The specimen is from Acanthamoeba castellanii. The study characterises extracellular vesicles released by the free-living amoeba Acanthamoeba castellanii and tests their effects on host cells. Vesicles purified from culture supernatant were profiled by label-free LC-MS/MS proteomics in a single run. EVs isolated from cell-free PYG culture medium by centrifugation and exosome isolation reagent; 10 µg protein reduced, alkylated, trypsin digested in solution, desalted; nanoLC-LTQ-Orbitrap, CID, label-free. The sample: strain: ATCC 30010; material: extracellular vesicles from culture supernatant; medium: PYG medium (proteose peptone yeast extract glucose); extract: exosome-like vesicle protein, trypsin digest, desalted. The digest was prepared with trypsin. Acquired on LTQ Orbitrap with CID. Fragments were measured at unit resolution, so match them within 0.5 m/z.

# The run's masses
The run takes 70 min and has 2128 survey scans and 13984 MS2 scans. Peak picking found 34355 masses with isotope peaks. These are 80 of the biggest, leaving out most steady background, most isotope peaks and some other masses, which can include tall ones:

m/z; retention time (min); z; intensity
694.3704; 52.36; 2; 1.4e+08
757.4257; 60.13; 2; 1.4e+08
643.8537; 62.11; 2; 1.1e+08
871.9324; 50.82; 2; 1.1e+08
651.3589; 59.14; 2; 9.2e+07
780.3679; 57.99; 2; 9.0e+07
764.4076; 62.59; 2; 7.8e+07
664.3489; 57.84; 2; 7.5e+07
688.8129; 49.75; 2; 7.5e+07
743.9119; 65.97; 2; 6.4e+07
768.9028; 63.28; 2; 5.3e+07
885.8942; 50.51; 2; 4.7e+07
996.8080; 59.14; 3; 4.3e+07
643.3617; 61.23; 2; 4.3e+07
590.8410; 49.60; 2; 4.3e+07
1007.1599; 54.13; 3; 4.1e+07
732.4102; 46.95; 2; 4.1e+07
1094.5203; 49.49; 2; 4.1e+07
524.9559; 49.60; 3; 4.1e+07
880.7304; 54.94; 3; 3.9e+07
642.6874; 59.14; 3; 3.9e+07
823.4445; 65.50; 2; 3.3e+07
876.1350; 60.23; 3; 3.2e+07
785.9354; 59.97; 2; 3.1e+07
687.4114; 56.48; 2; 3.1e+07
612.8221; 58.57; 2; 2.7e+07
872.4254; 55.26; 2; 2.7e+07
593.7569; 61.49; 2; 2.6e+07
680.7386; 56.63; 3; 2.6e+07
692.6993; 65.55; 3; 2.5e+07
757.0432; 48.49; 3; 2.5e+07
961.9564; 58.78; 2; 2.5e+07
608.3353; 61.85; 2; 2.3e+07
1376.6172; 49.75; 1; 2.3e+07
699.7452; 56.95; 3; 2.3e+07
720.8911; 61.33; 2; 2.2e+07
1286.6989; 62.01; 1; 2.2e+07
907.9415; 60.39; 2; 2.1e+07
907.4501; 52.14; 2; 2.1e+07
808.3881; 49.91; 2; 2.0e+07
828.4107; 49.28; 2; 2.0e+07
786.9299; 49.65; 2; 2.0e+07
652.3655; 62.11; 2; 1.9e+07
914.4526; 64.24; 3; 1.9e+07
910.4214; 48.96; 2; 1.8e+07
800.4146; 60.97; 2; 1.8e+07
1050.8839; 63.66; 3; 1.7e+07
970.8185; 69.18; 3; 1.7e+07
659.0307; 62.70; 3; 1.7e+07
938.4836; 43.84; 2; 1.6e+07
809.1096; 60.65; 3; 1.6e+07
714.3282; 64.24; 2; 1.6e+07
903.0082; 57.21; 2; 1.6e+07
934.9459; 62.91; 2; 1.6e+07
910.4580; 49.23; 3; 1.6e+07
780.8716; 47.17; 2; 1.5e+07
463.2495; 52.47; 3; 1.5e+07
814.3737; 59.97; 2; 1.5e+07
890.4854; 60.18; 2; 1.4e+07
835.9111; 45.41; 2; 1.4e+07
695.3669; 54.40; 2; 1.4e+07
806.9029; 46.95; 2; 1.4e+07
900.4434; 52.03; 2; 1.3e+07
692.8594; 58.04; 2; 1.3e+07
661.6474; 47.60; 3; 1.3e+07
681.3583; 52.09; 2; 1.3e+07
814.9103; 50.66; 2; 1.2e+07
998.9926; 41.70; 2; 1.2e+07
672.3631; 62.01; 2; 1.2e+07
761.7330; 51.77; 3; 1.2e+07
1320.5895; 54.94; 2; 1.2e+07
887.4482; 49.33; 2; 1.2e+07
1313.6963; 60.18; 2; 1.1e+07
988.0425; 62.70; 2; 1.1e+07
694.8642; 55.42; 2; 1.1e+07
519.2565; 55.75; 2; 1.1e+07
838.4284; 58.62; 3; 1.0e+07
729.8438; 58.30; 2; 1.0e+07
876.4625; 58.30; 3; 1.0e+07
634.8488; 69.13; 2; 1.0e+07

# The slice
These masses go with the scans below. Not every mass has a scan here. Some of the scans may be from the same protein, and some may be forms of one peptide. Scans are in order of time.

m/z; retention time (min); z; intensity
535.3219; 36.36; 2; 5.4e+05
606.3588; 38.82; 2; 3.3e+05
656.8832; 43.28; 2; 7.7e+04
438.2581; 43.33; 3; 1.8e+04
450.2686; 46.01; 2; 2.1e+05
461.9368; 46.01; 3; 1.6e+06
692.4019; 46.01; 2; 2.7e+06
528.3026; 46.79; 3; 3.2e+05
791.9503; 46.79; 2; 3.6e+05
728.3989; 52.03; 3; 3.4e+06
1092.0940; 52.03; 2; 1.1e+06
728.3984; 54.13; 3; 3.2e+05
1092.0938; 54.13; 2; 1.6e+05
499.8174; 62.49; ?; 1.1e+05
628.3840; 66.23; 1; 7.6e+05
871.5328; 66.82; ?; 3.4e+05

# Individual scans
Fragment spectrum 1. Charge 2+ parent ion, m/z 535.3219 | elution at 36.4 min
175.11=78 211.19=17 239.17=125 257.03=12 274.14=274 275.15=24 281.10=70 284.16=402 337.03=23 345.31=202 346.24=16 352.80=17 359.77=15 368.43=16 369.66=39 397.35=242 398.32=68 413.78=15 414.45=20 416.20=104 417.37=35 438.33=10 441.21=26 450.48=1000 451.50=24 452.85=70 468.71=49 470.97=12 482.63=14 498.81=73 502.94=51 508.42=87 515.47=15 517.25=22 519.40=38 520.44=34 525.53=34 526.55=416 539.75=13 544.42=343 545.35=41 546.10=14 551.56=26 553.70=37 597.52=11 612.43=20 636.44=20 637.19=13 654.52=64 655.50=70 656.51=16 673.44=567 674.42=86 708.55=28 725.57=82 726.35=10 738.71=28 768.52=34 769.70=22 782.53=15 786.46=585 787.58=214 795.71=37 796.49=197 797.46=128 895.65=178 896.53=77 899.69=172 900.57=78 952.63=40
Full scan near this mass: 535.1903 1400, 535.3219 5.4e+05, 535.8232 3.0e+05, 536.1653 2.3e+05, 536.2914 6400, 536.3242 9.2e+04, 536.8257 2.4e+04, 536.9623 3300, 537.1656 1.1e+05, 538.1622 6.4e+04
Proposed sequence: GIIIEQAAVR (confidence 0.99)
Source protein: Leucine-binding protein domain-containing protein (ACA1_279470, L8H749)
Marked peaks: 175.11 y1; 274.14 y2; 284.16 b3; 345.31 y3; 397.35 b4; 416.20 y4; 417.37 y4 13C; 450.48 y8^2+; 508.42 b5-18; 526.55 p-18^2+; 544.42 y5; 545.35 y5 13C; 636.44 b6-18; 654.52 b6; 655.50 y6-18; 656.51 y6-18 13C; 673.44 y6; 674.42 y6 13C; 708.55 b7-17; 725.57 b7; 786.46 y7; 787.58 y7 13C; 796.49 b8; 797.46 b8 13C; 895.65 b9; 896.53 b9 13C; 899.69 y8; 900.57 y8 13C

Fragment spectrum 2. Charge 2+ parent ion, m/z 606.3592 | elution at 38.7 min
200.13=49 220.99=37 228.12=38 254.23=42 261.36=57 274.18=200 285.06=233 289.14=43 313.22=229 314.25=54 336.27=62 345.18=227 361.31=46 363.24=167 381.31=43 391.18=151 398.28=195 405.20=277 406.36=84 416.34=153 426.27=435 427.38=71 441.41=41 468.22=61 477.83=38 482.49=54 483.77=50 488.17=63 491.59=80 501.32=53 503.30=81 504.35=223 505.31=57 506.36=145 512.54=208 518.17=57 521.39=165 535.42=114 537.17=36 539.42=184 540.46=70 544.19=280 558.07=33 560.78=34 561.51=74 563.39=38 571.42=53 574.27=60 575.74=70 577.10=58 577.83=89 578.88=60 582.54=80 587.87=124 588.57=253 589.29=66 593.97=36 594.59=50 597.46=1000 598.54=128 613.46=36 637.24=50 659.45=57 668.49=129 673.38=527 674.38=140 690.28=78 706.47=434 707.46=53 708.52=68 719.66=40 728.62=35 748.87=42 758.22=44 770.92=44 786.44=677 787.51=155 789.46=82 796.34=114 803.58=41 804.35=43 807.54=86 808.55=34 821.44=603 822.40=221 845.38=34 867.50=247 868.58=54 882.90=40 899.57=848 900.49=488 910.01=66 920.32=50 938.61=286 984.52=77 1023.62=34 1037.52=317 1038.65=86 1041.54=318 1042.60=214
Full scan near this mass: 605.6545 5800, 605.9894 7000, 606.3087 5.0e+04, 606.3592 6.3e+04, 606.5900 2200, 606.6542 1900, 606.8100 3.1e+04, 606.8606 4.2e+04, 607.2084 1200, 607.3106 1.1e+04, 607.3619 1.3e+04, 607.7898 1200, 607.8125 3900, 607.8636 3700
Relative to scan 1, this peptide measures about 142.07 Da heavier. Shared peaks include that scan's y2, y3, y4, y5, y6, y7 and y8. Moved by the same mass: scan 1's b3 to 426.27 (b5 here), b4 to 539.42 (b6 here), b6 to 796.34 (b8 here), b7 to 867.50 (b9 here), b8 to 938.61 (b10 here).
Proposed sequence: AAGIIIEQAAVR (confidence 0.99)
Source protein: Leucine-binding protein domain-containing protein (ACA1_279470, L8H749)
Marked peaks: 200.13 b3; 274.18 y2; 313.22 b4; 345.18 y3; 398.28 a5 or y4-18; 416.34 y4; 426.27 b5; 427.38 b5 13C; 521.39 b6-18; 535.42 y10^2+; 539.42 b6; 540.46 b6 13C; 544.19 y5; 597.46 p-18^2+; 668.49 b7; 673.38 y6; 674.38 y6 13C; 786.44 y7; 787.51 y7 13C; 796.34 b8; 867.50 b9; 868.58 b9 13C; 899.57 y8; 900.49 y8 13C; 938.61 b10; 1037.52 b11; 1038.65 b11 13C

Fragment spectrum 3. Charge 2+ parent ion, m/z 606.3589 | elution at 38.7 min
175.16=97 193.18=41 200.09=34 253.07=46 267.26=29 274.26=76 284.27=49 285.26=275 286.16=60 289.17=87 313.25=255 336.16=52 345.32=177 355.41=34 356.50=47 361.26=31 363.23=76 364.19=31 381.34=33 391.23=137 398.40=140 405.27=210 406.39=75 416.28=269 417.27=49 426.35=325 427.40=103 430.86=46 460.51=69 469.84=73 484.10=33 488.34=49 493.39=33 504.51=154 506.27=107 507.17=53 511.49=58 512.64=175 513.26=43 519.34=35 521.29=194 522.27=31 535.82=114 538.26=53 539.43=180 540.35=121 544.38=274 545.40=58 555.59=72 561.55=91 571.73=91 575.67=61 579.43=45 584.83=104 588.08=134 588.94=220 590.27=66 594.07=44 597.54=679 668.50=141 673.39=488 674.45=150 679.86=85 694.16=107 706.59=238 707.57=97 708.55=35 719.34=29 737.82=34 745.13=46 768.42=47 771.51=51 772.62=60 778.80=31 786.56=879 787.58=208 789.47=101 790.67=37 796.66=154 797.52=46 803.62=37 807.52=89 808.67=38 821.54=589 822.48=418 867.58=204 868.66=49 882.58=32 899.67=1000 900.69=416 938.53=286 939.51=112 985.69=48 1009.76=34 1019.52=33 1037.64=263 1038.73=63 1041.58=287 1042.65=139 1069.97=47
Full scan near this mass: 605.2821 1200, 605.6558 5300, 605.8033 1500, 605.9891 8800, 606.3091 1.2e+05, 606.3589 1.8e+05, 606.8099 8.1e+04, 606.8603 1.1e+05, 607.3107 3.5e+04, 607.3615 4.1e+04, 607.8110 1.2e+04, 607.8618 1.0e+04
The same precursor as scan 2 and at about the same time. The peaks in common include scan 2's b11, y2, y3, y4, y5, y6, y7 and y8.
Proposed sequence: AAGIIIEQAAVR (confidence 0.99)
Source protein: Leucine-binding protein domain-containing protein (ACA1_279470, L8H749)
Marked peaks: 175.16 y1; 200.09 b3; 274.26 y2; 285.26 a4; 313.25 b4; 345.32 y3; 398.40 a5 or y4-18; 416.28 y4; 417.27 y4 13C; 426.35 b5; 427.40 b5 13C; 539.43 b6; 544.38 y5; 545.40 y5 13C; 597.54 p-18^2+; 668.50 b7; 673.39 y6; 674.45 y6 13C; 786.56 y7; 787.58 y7 13C; 796.66 b8; 797.52 b8 13C; 867.58 b9; 868.66 b9 13C; 882.58 y8-17; 899.67 y8; 900.69 y8 13C; 938.53 b10; 939.51 b10 13C; 1037.64 b11; 1038.73 b11 13C

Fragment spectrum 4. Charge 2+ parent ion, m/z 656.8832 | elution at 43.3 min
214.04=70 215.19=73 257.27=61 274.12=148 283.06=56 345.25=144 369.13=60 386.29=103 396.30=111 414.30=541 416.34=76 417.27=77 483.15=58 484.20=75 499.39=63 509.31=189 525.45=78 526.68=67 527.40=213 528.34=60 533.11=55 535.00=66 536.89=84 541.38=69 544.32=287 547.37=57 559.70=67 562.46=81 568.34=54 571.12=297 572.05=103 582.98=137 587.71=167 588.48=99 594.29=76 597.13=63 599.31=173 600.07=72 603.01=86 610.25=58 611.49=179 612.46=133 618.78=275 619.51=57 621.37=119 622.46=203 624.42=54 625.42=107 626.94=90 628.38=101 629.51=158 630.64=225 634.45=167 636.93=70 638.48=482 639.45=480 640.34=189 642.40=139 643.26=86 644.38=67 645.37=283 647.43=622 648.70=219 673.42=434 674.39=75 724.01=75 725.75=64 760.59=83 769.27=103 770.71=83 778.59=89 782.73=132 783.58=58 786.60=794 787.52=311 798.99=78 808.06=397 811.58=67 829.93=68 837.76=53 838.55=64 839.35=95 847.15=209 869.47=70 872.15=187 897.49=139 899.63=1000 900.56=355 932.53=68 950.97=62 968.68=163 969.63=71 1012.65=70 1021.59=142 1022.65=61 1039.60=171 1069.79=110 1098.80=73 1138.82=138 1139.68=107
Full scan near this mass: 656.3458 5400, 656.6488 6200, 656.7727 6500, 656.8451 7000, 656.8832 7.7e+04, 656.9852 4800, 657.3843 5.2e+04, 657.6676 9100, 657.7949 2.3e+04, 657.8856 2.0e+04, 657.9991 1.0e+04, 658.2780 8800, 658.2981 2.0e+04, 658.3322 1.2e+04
Against scan 2, this peptide measures about 101.05 Da heavier. Shared peaks include scan 2's y2, y3, y4, y5, y6, y7 and y8. Shifted by that mass: that scan's b4 to 414.30 (b5 here), b5 to 527.40 (b6 here), b8 to 897.49 (b9 here), b9 to 968.68 (b10 here), b10 to 1039.60 (b11 here).
Proposed sequence: TAAGIIIEQAAVR (confidence 0.99)
Source protein: Leucine-binding protein domain-containing protein (ACA1_279470, L8H749)
Marked peaks: 257.27 y2-17; 274.12 y2; 345.25 y3; 386.29 a5; 396.30 b5-18; 414.30 b5; 416.34 y4; 499.39 a6; 509.31 b6-18; 527.40 b6; 528.34 b6 13C; 544.32 y5; 571.12 y11^2+; 622.46 b7-18; 647.43 p-18^2+; 673.42 y6; 674.39 y6 13C; 786.60 y7; 787.52 y7 13C; 897.49 b9; 899.63 y8; 900.56 y8 13C; 968.68 b10; 969.63 b10 13C; 1012.65 y9; 1021.59 b11-18; 1039.60 b11; 1069.79 y10; 1138.82 b12; 1139.68 b12 13C

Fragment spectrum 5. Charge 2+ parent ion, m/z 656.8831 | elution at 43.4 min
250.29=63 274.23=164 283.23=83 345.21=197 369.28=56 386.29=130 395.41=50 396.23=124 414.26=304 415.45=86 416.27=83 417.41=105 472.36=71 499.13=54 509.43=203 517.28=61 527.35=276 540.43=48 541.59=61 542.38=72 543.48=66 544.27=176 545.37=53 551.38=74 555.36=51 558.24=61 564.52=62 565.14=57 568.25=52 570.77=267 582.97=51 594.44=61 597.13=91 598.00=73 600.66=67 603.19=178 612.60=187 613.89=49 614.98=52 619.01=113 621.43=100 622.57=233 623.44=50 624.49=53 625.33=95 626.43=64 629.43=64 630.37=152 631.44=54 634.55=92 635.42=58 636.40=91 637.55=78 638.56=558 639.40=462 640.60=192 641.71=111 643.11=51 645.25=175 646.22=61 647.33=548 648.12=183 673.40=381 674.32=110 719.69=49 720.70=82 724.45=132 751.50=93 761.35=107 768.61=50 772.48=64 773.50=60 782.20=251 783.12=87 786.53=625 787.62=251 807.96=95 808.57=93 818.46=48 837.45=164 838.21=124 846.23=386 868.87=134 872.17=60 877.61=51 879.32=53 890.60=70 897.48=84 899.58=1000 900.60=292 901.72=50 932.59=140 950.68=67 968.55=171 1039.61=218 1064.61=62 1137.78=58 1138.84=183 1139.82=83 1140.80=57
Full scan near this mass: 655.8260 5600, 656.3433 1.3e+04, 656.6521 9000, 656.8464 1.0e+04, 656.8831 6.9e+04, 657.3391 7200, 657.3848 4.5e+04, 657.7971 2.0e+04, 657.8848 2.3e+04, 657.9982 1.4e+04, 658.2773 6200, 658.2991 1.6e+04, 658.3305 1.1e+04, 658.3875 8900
Same precursor as scan 4 and at about the same time. Shared peaks include that scan's b11, y2, y3, y4, y5, y6, y7 and y8.
Proposed sequence: TAAGIIIEQAAVR (confidence 0.99)
Source protein: Leucine-binding protein domain-containing protein (ACA1_279470, L8H749)
Marked peaks: 274.23 y2; 283.23 b4-18; 345.21 y3; 386.29 a5; 396.23 b5-18; 414.26 b5; 415.45 b5 13C; 416.27 y4; 509.43 b6-18; 527.35 b6; 544.27 y5; 545.37 y5 13C; 673.40 y6; 674.32 y6 13C; 751.50 b8-18; 786.53 y7; 787.62 y7 13C; 897.48 b9; 899.58 y8; 900.60 y8 13C; 968.55 b10; 1039.61 b11

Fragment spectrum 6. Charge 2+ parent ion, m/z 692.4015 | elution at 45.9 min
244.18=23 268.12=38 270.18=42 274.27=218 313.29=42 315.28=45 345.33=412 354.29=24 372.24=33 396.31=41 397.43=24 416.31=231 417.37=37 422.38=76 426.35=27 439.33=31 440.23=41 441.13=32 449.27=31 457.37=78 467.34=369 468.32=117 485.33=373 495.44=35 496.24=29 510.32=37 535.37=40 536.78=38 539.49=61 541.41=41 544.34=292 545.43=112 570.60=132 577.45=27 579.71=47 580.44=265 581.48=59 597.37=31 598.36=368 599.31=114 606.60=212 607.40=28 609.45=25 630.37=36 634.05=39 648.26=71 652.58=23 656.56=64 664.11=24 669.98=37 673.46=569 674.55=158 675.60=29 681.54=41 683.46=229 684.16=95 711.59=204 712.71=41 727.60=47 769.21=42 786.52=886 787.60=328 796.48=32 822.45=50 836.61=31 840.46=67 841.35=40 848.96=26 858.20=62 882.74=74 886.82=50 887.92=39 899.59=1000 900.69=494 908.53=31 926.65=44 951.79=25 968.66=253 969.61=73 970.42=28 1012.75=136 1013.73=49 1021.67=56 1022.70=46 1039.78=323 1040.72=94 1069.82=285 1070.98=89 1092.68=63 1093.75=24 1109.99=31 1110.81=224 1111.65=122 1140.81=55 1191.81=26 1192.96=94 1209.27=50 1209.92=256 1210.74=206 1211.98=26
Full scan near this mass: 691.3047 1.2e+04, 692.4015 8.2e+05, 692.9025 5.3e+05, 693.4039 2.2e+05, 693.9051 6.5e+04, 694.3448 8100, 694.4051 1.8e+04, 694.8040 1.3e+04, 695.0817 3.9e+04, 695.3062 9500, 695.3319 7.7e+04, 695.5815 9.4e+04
Compared with scan 4, this peptide measures about 71.04 Da heavier. The peaks in common include that scan's y3, y4, y5, y6, y7, y8, y9 and y10. Shifted by that mass: that scan's b5 to 485.33 (b6 here), b6 to 598.36 (b7 here), b9 to 968.66 (b10 here), b10 to 1039.78 (b11 here), b11 to 1110.81 (b12 here).
Proposed sequence: ATAAGIIIEQAAVR (confidence 0.99)
Source protein: Leucine-binding protein domain-containing protein (ACA1_279470, L8H749)
Marked peaks: 244.18 b3; 274.27 y2; 315.28 b4; 345.33 y3; 354.29 b5-18; 372.24 b5; 416.31 y4; 417.37 y4 13C; 457.37 a6; 467.34 b6-18; 468.32 b6-18 13C; 485.33 b6; 544.34 y5; 545.43 y5 13C; 580.44 b7-18; 581.48 b7-18 13C; 598.36 b7; 599.31 b7 13C; 606.60 y12^2+; 673.46 y6; 674.55 y6 13C; 683.46 p-18^2+; 711.59 b8; 712.71 b8 13C; 786.52 y7; 787.60 y7 13C; 899.59 y8; 900.69 y8 13C; 968.66 b10; 969.61 b10 13C; 1012.75 y9; 1013.73 y9 13C; 1021.67 b11-18; 1039.78 b11; 1040.72 b11 13C; 1069.82 y10; 1070.98 y10 13C; 1092.68 b12-18; 1110.81 b12; 1111.65 b12 13C; 1140.81 y11; 1191.81 b13-18; 1209.92 b13; 1210.74 b13 13C

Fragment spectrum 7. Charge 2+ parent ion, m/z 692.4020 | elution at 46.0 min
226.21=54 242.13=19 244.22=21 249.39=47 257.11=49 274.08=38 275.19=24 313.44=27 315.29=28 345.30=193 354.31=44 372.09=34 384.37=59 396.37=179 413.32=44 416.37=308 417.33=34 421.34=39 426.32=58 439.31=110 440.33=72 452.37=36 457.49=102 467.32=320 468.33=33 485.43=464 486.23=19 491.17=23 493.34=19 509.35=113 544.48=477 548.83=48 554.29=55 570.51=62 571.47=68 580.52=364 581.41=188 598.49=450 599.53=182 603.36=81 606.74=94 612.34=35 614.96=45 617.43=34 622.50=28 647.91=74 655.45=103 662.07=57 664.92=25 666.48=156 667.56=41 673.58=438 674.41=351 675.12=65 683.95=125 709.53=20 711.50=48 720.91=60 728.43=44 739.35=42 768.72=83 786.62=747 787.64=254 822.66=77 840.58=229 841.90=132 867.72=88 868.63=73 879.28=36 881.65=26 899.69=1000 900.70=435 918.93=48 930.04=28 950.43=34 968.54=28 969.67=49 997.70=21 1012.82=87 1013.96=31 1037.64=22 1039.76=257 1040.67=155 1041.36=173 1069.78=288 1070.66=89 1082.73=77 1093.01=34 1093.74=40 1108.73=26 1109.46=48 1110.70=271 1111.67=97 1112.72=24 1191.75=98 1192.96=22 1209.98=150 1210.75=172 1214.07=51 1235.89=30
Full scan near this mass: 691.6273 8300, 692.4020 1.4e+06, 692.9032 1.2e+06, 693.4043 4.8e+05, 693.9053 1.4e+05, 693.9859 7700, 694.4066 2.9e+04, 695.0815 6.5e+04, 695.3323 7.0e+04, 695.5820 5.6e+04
The same precursor as scan 6 and at about the same time. Shared peaks include that scan's y4, y5, y6, y7, y8, y9, y10 and y12^2+.
Proposed sequence: ATAAGIIIEQAAVR (confidence 0.99)
Source protein: Leucine-binding protein domain-containing protein (ACA1_279470, L8H749)
Marked peaks: 226.21 b3-18; 244.22 b3; 315.29 b4; 345.30 y3; 354.31 b5-18; 416.37 y4; 417.33 y4 13C; 457.49 a6; 467.32 b6-18; 468.33 b6-18 13C; 485.43 b6; 486.23 b6 13C; 544.48 y5; 570.51 a7; 580.52 b7-18; 598.49 b7; 599.53 b7 13C; 606.74 y12^2+; 655.45 y6-18; 673.58 y6; 711.50 b8; 786.62 y7; 787.64 y7 13C; 822.66 b9-18; 840.58 b9; 881.65 y8-18; 899.69 y8; 900.70 y8 13C; 1012.82 y9; 1013.96 y9 13C; 1039.76 b11; 1040.67 b11 13C; 1069.78 y10; 1070.66 y10 13C; 1082.73 a12; 1093.74 b12-17; 1110.70 b12; 1111.67 b12 13C; 1191.75 b13-18; 1209.98 b13

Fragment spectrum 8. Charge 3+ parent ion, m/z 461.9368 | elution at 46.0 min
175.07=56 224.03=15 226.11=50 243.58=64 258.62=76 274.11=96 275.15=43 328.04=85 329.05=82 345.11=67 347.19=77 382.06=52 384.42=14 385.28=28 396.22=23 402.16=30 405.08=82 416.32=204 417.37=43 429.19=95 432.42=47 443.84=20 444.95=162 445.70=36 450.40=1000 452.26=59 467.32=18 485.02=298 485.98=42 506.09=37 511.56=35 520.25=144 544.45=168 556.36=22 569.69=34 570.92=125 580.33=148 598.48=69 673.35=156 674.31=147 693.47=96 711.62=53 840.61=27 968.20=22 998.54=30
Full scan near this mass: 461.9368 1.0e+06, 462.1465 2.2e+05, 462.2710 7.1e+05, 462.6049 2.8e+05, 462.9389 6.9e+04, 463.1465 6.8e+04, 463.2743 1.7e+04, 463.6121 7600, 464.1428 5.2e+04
The same neutral mass as scan 6, at another charge and at about the same time. Shared peaks include scan 6's b7, b8, y2, y3, y4, y5 and y6.
Proposed sequence: ATAAGIIIEQAAVR (confidence 0.99)
Source protein: Leucine-binding protein domain-containing protein (ACA1_279470, L8H749)
Marked peaks: 175.07 y1; 226.11 b3-18; 274.11 y2; 345.11 y3; 347.19 b8-18^2+; 416.32 y4; 417.37 y4 13C; 450.40 y8^2+; 485.02 b10^2+ or b6; 520.25 b11^2+; 544.45 y5; 570.92 y11^2+; 580.33 b7-18; 598.48 b7; 673.35 y6; 693.47 b8-18; 711.62 b8; 840.61 b9

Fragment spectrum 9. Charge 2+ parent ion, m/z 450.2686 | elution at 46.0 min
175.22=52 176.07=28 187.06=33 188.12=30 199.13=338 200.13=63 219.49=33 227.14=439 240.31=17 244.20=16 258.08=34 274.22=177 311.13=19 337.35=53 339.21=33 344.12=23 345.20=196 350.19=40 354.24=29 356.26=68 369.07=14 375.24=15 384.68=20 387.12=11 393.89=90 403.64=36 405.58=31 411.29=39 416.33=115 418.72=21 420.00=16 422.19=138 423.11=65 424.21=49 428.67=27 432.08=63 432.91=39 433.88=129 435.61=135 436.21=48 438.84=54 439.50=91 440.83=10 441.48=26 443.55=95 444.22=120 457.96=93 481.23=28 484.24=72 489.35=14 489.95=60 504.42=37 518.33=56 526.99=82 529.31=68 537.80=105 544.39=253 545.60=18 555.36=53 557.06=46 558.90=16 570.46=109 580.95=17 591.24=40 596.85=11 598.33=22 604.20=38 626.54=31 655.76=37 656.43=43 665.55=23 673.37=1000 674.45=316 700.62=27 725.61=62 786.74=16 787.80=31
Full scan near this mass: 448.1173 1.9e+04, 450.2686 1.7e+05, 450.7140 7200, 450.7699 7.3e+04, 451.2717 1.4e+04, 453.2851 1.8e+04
Against scan 1, this peptide measures about 170.11 Da lighter. The peaks in common include scan 1's y1, y2, y3, y4, y5 and y6. Moved by the same mass: scan 1's b4 to 227.14 (b2 here), b6 to 484.24 (b4 here), b7 to 555.36 (b5 here).
Proposed sequence: IIEQAAVR (confidence 0.99)
Source protein: Leucine-binding protein domain-containing protein (ACA1_279470, L8H749)
Marked peaks: 175.22 y1; 199.13 a2; 227.14 b2; 274.22 y2; 345.20 y3; 356.26 b3; 393.89 y7^2+; 416.33 y4; 484.24 b4; 544.39 y5; 555.36 b5; 598.33 a6; 673.37 y6; 674.45 y6 13C

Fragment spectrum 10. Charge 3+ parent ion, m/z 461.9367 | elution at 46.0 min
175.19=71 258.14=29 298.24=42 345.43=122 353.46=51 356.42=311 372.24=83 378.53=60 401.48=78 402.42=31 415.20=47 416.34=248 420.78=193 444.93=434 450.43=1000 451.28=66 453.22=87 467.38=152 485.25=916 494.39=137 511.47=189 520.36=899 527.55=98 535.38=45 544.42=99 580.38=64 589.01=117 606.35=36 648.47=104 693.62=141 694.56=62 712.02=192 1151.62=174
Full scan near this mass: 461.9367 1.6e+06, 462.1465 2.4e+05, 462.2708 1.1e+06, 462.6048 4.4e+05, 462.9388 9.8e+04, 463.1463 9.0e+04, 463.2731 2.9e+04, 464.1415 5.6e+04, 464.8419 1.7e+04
The same neutral mass as scan 6, at another charge and at about the same time. Recurring here: scan 6's b5, y3, y4, y5 and y12^2+.
Proposed sequence: ATAAGIIIEQAAVR (confidence 0.99)
Source protein: Leucine-binding protein domain-containing protein (ACA1_279470, L8H749)
Marked peaks: 175.19 y1; 298.24 b4-17; 345.43 y3; 356.42 b8^2+; 372.24 b5; 416.34 y4; 420.78 b9^2+; 450.43 y8^2+; 467.38 b6-18; 485.25 b6 or b10^2+; 511.47 b11-18^2+; 520.36 b11^2+; 535.38 y10^2+; 544.42 y5; 580.38 b7-18; 606.35 y12^2+

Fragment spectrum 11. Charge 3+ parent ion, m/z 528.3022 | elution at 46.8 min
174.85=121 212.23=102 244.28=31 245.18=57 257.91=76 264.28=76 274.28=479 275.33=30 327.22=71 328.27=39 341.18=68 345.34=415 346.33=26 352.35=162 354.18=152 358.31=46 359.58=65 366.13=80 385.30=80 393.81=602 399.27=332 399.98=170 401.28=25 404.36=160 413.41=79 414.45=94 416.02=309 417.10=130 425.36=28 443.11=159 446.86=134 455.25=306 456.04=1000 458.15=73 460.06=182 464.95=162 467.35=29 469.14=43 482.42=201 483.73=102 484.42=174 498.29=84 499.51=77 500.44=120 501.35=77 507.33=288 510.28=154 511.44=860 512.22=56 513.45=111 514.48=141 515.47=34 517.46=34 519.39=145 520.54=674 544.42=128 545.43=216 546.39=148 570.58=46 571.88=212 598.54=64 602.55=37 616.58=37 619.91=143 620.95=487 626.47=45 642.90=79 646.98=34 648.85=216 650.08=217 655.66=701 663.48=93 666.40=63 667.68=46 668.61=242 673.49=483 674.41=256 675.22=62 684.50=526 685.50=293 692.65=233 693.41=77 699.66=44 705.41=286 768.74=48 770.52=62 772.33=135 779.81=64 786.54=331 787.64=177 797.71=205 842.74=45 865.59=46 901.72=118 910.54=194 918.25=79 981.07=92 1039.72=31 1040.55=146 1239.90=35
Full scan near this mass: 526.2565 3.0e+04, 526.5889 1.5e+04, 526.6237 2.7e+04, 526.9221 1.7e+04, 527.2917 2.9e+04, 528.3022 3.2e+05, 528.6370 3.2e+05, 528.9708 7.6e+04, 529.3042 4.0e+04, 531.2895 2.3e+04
Compared with scan 7, the neutral mass is about 199.10 Da heavier. The peaks in common include scan 7's y3, y5, y6 and y7. Shifted by that mass: that scan's b4 to 514.48 (b6 here), b6 to 684.50 (b8 here), b8 to 910.54 (b10 here), b9 to 1039.72 (b11 here).
Proposed sequence: AQATAAGIIIEQAAVR (confidence 0.99)
Source protein: Leucine-binding protein domain-containing protein (ACA1_279470, L8H749)
Marked peaks: 274.28 y2; 345.34 y3; 354.18 b4-18; 393.81 y7^2+; 399.27 b9^2+; 425.36 b5-18; 446.86 b10-18^2+; 456.04 b10^2+; 511.44 b11-18^2+; 514.48 b6; 515.47 b6 13C; 520.54 b11^2+; 544.42 y5; 619.91 b13^2+; 655.66 b14^2+; 673.49 y6; 674.41 y6 13C; 684.50 b8; 685.50 b8 13C; 692.65 y14^2+; 786.54 y7; 787.64 y7 13C; 910.54 b10; 1039.72 b11

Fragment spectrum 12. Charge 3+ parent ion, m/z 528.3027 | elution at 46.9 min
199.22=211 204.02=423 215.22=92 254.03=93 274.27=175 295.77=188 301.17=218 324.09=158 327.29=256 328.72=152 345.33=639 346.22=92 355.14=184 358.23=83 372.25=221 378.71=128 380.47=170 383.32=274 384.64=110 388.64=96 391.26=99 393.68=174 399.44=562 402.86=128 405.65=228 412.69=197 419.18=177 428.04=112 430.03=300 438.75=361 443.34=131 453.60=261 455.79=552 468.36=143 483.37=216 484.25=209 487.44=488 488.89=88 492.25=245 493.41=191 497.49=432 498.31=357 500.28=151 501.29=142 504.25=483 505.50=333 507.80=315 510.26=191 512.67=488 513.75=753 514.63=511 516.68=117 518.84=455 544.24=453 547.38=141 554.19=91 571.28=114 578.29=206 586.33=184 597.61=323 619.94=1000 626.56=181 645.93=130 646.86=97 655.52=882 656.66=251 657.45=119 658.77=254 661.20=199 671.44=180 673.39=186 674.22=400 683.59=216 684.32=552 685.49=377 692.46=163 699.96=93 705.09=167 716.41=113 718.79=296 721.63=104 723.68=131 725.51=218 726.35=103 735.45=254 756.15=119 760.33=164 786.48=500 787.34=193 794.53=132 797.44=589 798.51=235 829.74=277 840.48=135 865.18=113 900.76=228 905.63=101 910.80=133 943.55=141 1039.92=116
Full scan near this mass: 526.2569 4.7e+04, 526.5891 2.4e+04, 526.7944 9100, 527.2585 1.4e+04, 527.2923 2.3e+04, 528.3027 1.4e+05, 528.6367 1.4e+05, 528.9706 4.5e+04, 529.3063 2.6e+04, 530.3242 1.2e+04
Same precursor as scan 11 and at about the same time. The peaks in common include that scan's b13^2+, b14^2+, y2, y3, y5, y6, y7 and y14^2+.
Proposed sequence: AQATAAGIIIEQAAVR (confidence 0.99)
Source protein: Leucine-binding protein domain-containing protein (ACA1_279470, L8H749)
Marked peaks: 274.27 y2; 345.33 y3; 372.25 b4; 399.44 b9^2+; 443.34 b5; 455.79 b10^2+; 544.24 y5; 571.28 b7; 619.94 b13^2+; 655.52 b14^2+; 673.39 y6; 684.32 b8; 692.46 y14^2+; 705.09 b15^2+; 786.48 y7; 787.34 y7 13C; 797.44 b9; 798.51 b9 13C

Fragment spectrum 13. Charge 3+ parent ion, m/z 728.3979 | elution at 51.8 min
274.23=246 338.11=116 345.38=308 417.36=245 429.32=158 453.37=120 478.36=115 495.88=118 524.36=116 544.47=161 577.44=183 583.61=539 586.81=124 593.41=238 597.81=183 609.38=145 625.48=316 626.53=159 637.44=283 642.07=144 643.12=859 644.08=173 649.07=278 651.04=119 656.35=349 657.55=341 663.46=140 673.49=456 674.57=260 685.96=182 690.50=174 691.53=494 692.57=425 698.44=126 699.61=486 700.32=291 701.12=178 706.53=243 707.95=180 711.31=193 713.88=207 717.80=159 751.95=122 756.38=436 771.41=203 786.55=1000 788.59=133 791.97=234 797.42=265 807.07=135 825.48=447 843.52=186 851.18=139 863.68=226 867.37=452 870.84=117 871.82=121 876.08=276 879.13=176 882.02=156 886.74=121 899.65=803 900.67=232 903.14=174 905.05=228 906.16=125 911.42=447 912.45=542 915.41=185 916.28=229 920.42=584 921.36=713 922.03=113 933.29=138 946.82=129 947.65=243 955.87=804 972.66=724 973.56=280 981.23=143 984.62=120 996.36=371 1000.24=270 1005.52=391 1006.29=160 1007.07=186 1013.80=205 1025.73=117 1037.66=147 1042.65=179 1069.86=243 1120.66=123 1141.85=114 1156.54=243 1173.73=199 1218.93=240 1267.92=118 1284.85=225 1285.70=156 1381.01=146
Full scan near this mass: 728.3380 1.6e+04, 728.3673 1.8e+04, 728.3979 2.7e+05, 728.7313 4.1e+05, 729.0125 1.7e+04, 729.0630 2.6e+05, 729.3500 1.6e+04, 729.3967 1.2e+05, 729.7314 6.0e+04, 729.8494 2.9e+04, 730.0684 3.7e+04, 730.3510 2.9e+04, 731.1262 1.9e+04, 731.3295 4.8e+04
Relative to scan 12, the neutral mass is about 600.29 Da heavier. Shared peaks include that scan's y2, y3, y5, y6 and y7. Moved by the same mass, divided by the ion's charge: scan 12's b4 to 972.66 (b10 here), b8 to 1284.85 (b14 here), b9^2+ to 699.61 (b15^2+ here), b13^2+ to 920.42 (b19^2+ here), b14^2+ to 955.87 (b20^2+ here).
Proposed sequence: NATTVNAQATAAGIIIEQAAVR (confidence 0.99)
Source protein: Leucine-binding protein domain-containing protein (ACA1_279470, L8H749)
Marked peaks: 274.23 y2; 345.38 y3; 544.47 y5; 643.12 b14^2+; 673.49 y6; 674.57 y6 13C; 699.61 b15^2+; 756.38 b16^2+ or y15^2+; 786.55 y7; 791.97 y16^2+; 843.52 a9; 899.65 y8; 900.67 y8 13C; 920.42 b19^2+; 955.87 b20^2+; 972.66 b10; 973.56 b10 13C; 996.36 b21-18^2+; 1005.52 b21^2+; 1069.86 y10; 1284.85 b14; 1285.70 b14 13C

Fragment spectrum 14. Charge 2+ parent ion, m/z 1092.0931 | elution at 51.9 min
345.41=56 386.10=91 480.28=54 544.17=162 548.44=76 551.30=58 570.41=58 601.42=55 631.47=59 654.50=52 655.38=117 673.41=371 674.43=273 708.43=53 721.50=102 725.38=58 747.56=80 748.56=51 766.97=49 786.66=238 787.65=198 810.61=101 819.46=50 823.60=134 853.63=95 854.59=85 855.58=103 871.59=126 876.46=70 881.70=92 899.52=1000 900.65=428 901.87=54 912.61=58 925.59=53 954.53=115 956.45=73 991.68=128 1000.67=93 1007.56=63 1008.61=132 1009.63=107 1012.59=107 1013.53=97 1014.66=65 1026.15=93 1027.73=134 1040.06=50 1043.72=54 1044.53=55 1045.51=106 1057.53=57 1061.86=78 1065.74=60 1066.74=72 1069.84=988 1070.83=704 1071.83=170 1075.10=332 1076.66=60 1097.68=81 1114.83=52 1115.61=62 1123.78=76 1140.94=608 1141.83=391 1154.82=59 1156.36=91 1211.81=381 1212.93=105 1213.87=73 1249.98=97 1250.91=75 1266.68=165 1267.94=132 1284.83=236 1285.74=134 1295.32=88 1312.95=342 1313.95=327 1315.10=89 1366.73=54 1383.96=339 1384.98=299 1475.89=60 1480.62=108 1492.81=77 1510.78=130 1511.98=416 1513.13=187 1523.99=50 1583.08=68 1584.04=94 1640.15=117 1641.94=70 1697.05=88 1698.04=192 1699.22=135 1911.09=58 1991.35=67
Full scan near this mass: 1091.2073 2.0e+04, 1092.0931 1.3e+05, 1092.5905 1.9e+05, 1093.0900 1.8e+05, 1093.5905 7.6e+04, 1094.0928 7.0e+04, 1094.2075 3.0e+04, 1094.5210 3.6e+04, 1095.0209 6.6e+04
Same neutral mass as scan 13, in a different charge state and at about the same time. Shared peaks include scan 13's b14, y3, y6, y7, y8 and y10.
Proposed sequence: NATTVNAQATAAGIIIEQAAVR (confidence 0.99)
Source protein: Leucine-binding protein domain-containing protein (ACA1_279470, L8H749)
Marked peaks: 345.41 y3; 601.42 b6; 654.50 b7-18; 655.38 b7-17; 673.41 y6; 786.66 y7; 853.63 b9-18; 871.59 b9; 881.70 y8-18; 899.52 y8; 900.65 y8 13C; 954.53 b10-18; 1012.59 y9; 1043.72 b11; 1069.84 y10; 1070.83 y10 13C; 1097.68 b12-17; 1114.83 b12; 1123.78 y11-17; 1140.94 y11; 1141.83 y11 13C; 1154.82 b13-17; 1211.81 y12; 1212.93 y12 13C; 1266.68 b14-18; 1284.83 b14; 1285.74 b14 13C; 1312.95 y13; 1313.95 y13 13C; 1383.96 y14; 1384.98 y14 13C; 1492.81 b16-18; 1510.78 b16; 1511.98 y15; 1513.13 y15 13C; 1583.08 y16; 1640.15 b17; 1697.05 y17; 1991.35 b21-18

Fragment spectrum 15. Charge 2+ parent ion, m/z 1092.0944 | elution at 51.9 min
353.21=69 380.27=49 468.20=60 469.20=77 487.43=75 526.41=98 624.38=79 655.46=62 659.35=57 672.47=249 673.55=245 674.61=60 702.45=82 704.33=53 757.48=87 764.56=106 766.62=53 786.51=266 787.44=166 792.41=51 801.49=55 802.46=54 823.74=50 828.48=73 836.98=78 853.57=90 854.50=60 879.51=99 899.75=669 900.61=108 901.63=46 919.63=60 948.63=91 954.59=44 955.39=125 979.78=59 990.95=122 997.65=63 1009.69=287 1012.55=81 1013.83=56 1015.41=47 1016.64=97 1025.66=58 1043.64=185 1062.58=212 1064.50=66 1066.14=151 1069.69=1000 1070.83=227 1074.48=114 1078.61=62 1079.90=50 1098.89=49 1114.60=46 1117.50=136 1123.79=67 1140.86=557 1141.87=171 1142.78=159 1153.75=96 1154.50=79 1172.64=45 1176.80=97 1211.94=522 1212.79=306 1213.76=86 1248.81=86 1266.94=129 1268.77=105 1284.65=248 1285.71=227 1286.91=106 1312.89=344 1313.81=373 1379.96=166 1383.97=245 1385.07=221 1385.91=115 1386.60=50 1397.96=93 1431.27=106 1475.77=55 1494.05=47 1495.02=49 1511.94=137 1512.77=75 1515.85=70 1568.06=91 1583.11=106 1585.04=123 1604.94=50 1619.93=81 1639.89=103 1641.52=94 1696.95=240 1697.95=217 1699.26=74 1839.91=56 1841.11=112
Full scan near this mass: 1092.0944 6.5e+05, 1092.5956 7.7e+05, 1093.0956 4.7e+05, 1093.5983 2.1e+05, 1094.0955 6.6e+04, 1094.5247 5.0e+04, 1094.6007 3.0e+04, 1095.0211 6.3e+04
The same neutral mass as scan 13, at another charge and at about the same time. Shared peaks include that scan's b14, y7, y8 and y10.
Proposed sequence: NATTVNAQATAAGIIIEQAAVR (confidence 0.99)
Source protein: Leucine-binding protein domain-containing protein (ACA1_279470, L8H749)
Marked peaks: 469.20 b5-18; 487.43 b5; 526.41 y5-18; 672.47 b7; 786.51 y7; 787.44 y7 13C; 853.57 b9-18; 899.75 y8; 900.61 y8 13C; 954.59 b10-18; 955.39 b10-17; 1012.55 y9; 1025.66 b11-18; 1043.64 b11; 1069.69 y10; 1070.83 y10 13C; 1114.60 b12; 1123.79 y11-17; 1140.86 y11; 1141.87 y11 13C; 1153.75 b13-18; 1211.94 y12; 1212.79 y12 13C; 1284.65 b14; 1285.71 b14 13C; 1312.89 y13; 1379.96 b15-18; 1383.97 y14; 1385.07 y14 13C; 1397.96 b15; 1495.02 y15-17; 1511.94 y15; 1512.77 y15 13C; 1583.11 y16; 1639.89 b17; 1696.95 y17; 1697.95 y17 13C

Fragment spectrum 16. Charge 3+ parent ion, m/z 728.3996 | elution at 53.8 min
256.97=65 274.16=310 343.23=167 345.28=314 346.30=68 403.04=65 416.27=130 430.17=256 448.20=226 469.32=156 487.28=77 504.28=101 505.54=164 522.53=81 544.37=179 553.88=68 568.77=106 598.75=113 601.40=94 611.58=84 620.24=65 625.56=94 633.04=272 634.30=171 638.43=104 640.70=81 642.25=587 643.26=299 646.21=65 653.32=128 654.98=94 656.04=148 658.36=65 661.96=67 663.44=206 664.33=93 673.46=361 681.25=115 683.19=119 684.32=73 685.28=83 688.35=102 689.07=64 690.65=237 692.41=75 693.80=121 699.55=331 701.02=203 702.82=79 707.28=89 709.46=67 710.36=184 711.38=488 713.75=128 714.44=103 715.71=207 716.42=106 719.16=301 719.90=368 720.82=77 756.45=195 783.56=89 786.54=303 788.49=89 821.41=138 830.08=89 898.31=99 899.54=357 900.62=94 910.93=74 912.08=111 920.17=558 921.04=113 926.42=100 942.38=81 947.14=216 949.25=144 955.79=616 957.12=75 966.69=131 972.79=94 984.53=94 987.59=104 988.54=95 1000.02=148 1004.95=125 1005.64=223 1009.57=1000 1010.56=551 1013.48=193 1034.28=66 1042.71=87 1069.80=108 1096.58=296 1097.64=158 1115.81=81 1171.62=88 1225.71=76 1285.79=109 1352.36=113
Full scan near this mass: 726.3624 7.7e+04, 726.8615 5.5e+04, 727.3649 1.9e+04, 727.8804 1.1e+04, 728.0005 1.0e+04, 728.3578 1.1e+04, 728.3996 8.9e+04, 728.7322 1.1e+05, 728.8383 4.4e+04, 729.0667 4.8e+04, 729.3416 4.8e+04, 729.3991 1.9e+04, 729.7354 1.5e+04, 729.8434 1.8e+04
The same neutral mass as scan 15, at another charge, but 2 min later. Recurring here: scan 15's b5, y7, y8 and y10.
Proposed sequence: NATTVNAQATAAGIIIEQAAVR (confidence 0.99)
Source protein: Leucine-binding protein domain-containing protein (ACA1_279470, L8H749)
Marked peaks: 274.16 y2; 345.28 y3; 416.27 y4; 469.32 b5-18; 487.28 b5; 522.53 b11^2+; 544.37 y5; 601.40 b6; 673.46 y6; 692.41 y14^2+; 699.55 b15^2+; 786.54 y7; 899.54 y8; 900.62 y8 13C; 910.93 b19-18^2+; 920.17 b19^2+; 949.25 y19^2+; 955.79 b20^2+; 1069.80 y10; 1096.58 b12-18; 1097.64 b12-18 13C; 1171.62 b13

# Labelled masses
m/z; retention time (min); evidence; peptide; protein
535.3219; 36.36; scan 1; GIIIEQAAVR; Leucine-binding protein domain-containing protein (L8H749)
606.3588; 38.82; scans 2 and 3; AAGIIIEQAAVR; Leucine-binding protein domain-containing protein (L8H749)
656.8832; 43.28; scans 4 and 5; TAAGIIIEQAAVR; Leucine-binding protein domain-containing protein (L8H749)
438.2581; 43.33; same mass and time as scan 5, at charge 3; TAAGIIIEQAAVR; Leucine-binding protein domain-containing protein (L8H749)
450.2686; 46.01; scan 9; IIEQAAVR; Leucine-binding protein domain-containing protein (L8H749)
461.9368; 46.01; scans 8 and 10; ATAAGIIIEQAAVR; Leucine-binding protein domain-containing protein (L8H749)
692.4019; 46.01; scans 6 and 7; ATAAGIIIEQAAVR; Leucine-binding protein domain-containing protein (L8H749)
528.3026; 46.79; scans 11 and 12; AQATAAGIIIEQAAVR; Leucine-binding protein domain-containing protein (L8H749)
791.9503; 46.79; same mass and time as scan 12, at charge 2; AQATAAGIIIEQAAVR; Leucine-binding protein domain-containing protein (L8H749)
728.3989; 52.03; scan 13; NATTVNAQATAAGIIIEQAAVR; Leucine-binding protein domain-containing protein (L8H749)
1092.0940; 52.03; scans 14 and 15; NATTVNAQATAAGIIIEQAAVR; Leucine-binding protein domain-containing protein (L8H749)
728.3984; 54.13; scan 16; NATTVNAQATAAGIIIEQAAVR; Leucine-binding protein domain-containing protein (L8H749)
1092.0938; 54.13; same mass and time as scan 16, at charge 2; NATTVNAQATAAGIIIEQAAVR; Leucine-binding protein domain-containing protein (L8H749)
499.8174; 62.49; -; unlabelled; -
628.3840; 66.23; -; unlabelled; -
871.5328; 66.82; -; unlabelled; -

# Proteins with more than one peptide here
- Scans 1, 2, 3, 4, 5, 6, 7, 8, 9, 10, 11, 12, 13, 14, 15 and 16: 7 peptides of Leucine-binding protein domain-containing protein (ACA1_279470, L8H749). These scans cover residues 520-541 of its 586 residues.